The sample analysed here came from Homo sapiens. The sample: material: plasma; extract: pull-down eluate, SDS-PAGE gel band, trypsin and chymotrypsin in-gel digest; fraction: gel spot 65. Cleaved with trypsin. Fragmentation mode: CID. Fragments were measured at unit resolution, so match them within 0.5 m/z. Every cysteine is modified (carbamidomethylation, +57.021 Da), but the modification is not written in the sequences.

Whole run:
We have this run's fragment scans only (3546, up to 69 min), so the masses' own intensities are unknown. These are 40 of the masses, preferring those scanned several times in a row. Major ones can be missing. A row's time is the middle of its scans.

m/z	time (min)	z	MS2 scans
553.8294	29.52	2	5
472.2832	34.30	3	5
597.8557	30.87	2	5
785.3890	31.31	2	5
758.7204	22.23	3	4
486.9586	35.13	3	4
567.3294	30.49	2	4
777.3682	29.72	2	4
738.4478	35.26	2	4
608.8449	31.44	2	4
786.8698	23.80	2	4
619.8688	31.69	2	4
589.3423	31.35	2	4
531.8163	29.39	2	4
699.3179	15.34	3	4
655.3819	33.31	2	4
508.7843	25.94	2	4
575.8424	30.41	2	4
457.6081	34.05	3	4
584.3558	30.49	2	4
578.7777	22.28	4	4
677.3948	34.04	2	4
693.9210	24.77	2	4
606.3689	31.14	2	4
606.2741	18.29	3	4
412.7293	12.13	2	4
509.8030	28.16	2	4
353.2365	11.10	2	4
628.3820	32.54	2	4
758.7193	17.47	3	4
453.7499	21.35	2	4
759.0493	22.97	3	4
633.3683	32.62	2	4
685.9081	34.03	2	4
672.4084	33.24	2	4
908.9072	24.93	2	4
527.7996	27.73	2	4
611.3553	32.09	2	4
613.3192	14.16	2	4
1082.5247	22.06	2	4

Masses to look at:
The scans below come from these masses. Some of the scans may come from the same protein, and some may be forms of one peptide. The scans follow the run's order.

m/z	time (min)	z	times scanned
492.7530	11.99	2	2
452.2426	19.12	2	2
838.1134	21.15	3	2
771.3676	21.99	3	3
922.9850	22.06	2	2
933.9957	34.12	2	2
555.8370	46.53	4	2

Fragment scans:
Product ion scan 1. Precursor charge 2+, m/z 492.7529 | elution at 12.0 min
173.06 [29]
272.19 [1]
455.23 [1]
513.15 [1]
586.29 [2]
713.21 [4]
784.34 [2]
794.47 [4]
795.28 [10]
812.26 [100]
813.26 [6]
Fragment ions:
173.06  y2
272.19  y3
513.15  b5
713.21  b7
794.47  b8-H2O
795.28  b8-NH3
812.26  b8
813.26  b8 13C
Rank 1: IVNGEEAVPG (probable)

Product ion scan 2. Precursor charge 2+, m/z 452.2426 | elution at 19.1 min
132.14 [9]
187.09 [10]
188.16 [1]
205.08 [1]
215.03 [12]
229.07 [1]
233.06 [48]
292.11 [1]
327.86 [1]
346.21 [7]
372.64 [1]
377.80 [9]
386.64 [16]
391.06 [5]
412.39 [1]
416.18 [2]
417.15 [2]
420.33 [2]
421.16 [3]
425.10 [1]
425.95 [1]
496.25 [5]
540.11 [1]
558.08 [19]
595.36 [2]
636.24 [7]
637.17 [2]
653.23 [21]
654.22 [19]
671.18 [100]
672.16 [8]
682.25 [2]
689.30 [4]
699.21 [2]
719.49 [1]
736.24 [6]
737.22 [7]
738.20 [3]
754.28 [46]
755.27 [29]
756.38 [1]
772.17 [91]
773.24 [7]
Fragment ions:
132.14  y1
215.03  y2-H2O
233.06  y2
653.23  b6-H2O
671.18  b6
672.16  b6 13C
754.28  b7-H2O
772.17  b7
Rank 1: LNDSIQTL (outside chance); alternatively LNDSQITL (outside chance)

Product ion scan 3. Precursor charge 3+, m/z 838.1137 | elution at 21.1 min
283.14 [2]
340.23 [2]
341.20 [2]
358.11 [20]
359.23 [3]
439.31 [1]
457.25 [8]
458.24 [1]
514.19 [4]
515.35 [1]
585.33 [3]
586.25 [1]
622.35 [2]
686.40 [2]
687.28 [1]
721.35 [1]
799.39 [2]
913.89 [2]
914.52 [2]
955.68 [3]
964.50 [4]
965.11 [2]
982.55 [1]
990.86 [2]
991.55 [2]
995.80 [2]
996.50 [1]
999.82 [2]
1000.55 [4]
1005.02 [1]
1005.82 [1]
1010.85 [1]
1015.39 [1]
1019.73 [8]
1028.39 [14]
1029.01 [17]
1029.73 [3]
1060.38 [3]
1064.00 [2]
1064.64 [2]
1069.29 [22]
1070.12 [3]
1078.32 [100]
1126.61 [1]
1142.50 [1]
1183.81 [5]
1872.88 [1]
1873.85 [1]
Fragment ions:
358.11  y3
359.23  y3 13C
457.25  y4
458.24  y4 13C
514.19  y5
515.35  y5 13C
585.33  y6
586.25  y6 13C
686.40  y7
799.39  y8
913.89  b17++
955.68  b18-H2O++
964.50  b18++
990.86  b19-H2O++
999.82  b19++
1019.73  b20-H2O++
1029.01  b20++
1069.29  b21-H2O++
1078.32  b21++
1183.81  b23++
Rank 1: VYQIPGKPEIVDSASELTAGVPNK (probable)

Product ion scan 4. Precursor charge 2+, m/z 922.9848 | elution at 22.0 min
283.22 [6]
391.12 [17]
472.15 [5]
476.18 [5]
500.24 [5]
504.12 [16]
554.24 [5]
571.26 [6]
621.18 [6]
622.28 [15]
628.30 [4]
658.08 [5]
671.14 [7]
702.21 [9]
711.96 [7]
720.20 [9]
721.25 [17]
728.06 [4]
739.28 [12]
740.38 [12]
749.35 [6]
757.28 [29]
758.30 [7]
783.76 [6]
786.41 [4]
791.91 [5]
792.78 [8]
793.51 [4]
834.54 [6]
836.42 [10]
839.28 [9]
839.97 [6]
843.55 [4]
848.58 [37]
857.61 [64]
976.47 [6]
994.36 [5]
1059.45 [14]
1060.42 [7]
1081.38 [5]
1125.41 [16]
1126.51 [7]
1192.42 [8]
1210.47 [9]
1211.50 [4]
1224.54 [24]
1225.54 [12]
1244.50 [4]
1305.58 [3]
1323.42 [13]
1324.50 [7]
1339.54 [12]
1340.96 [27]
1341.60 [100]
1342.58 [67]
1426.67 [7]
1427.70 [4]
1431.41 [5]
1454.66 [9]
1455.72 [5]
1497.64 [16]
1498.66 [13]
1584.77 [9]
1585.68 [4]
Fragment ions:
391.12  b3
476.18  a4
504.12  b4
621.18  y6
658.08  b6
671.14  y13++
702.21  y7-H2O
720.20  y7
749.35  b14++
786.41  b7
791.91  y15++
792.78  b15++
848.58  b16-H2O++
857.61  b16++
994.36  b9-H2O
1059.45  y10
1060.42  y10 13C
1125.41  b10
1126.51  b10 13C
1224.54  b11
1225.54  b11 13C
1244.50  y12
1339.54  b12
1341.60  y13
1342.58  y13 13C
1426.67  b13
1427.70  b13 13C
1454.66  y14
1455.72  y14 13C
1497.64  b14
1498.66  b14 13C
1584.77  b15
1585.68  b15 13C
Rank 1: VYQIPGKPEIVDSASEL (secure)

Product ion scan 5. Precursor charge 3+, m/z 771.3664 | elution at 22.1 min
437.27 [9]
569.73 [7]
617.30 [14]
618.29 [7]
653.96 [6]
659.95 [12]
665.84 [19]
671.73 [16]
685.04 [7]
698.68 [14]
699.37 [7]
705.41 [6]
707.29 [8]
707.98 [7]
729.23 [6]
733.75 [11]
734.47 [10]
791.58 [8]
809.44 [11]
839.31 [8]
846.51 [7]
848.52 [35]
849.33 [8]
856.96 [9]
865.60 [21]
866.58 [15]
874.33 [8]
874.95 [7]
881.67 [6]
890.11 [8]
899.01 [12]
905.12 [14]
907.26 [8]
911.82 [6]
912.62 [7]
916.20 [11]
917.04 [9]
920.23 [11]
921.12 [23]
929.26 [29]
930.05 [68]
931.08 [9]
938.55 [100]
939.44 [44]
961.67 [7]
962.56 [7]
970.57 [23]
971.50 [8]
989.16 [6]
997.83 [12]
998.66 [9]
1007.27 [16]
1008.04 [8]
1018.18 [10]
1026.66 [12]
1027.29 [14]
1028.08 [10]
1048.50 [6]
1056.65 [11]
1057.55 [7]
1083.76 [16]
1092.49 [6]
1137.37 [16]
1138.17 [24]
Fragment ions: no assignments
Rank 1: no reliable match

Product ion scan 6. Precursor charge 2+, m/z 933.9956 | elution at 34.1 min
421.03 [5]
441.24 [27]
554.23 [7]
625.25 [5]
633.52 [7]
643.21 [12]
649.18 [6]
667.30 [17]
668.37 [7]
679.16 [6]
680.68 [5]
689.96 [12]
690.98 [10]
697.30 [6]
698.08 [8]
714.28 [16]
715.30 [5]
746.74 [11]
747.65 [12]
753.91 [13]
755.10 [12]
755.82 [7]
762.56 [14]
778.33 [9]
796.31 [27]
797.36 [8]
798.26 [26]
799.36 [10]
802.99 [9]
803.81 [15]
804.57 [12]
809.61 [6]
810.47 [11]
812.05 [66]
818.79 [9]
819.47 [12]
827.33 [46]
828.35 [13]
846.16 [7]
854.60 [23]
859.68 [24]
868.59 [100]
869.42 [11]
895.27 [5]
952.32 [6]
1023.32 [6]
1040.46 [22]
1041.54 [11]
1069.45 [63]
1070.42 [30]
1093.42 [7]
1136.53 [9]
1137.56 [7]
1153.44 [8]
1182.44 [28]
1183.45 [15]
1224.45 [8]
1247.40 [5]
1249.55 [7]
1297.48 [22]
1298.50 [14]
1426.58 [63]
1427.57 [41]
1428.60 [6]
Fragment ions:
441.24  y4
625.25  b5-H2O
643.21  b5
667.30  y6-H2O
668.37  y6-H2O 13C
697.30  b6-NH3
714.28  b6
715.30  b6 13C
798.26  y7
818.79  b14++
827.33  b7
828.35  b7 13C
868.59  b15++
1040.46  y9
1041.54  y9 13C
1069.45  b9
1070.42  b9 13C
1153.44  y10
1182.44  b10
1183.45  b10 13C
1297.48  b11
1298.50  b11 13C
1426.58  b12
1427.57  b12 13C
Rank 1: YNHDIALLELDEPLVL (secure)

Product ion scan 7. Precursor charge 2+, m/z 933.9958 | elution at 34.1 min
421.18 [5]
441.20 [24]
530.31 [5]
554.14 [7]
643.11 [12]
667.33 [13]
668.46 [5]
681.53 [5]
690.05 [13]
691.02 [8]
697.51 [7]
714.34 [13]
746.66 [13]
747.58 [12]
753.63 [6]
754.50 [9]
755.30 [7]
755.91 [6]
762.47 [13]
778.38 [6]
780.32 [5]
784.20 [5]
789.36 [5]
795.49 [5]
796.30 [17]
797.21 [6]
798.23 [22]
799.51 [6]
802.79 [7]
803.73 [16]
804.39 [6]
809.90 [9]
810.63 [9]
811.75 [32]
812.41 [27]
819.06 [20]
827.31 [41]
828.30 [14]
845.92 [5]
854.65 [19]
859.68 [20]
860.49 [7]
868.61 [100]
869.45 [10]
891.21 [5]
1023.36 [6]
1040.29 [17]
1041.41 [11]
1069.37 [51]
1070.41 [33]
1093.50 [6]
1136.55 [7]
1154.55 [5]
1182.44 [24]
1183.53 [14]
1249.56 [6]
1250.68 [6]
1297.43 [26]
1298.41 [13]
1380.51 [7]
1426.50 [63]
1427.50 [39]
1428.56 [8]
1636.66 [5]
The same precursor as scan 6 and at about the same time. Recurring here: that scan's b10, b11, b12, b14++, b15++, y4, y7 and y9.
Fragment ions:
441.20  y4
643.11  b5
667.33  y6-H2O
668.46  y6-H2O 13C
714.34  b6
762.47  b13++
780.32  y7-H2O
795.49  y14++
798.23  y7
819.06  b14++
827.31  b7
828.30  b7 13C
868.61  b15++
1040.29  y9
1041.41  y9 13C
1069.37  b9
1070.41  b9 13C
1154.55  a10
1182.44  b10
1183.53  b10 13C
1297.43  b11
1298.41  b11 13C
1426.50  b12
1427.50  b12 13C
1636.66  b14
Rank 1: YNHDIALLELDEPLVL (secure)

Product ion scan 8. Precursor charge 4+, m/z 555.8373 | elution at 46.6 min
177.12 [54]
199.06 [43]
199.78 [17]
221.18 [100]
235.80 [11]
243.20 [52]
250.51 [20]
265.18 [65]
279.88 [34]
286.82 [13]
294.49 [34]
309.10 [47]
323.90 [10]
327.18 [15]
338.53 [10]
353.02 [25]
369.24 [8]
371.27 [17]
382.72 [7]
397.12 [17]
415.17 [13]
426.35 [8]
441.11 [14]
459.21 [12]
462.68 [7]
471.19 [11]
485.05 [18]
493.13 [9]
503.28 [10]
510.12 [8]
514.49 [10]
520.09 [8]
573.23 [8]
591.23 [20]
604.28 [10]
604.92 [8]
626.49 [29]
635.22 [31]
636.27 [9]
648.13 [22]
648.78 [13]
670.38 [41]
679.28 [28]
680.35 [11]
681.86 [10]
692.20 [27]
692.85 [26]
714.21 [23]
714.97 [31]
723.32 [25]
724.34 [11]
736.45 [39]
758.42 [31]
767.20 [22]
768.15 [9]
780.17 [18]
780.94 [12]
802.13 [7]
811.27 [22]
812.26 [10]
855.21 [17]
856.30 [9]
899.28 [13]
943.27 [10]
Fragment ions:
243.20  b2
371.27  b3
462.68  b8++
520.09  y9++
648.13  b11++
Rank 1: LEQVKLLVEELPLRQ(deam)GILK via the M+1 peak (uncertain); alternatively LEQ(deam)VKLLVEELPLRQ(deam)GILK (outside chance); alternatively LEQ(deam)VKLLVEELPLRQGILK via the M+1 peak (outside chance)

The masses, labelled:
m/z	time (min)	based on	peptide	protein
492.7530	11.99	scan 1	IVNGEEAVPG	Chymotrypsinogen A (P00766) of Bos taurus, a contaminant
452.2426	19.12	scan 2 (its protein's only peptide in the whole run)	LNDSIQTL (only a guess)	MMRN1, if the peptide is right (rests on one peptide)
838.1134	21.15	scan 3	VYQIPGKPEIVDSASELTAGVPNK	AGER
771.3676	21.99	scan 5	unassigned	-
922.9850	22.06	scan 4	VYQIPGKPEIVDSASEL	AGER
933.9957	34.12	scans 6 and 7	YNHDIALLELDEPLVL	F9
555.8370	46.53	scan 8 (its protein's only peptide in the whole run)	LEQVKLLVEELPLRQ(deam)GILK via the M+1 peak (uncertain)	DMD, if the peptide is right (rests on one peptide)

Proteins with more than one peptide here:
- Scans 3 and 4: 2 peptides of Advanced glycosylation end product-specific receptor (AGER, Q15109). These scans cover residues 117-140 of its 404 residues.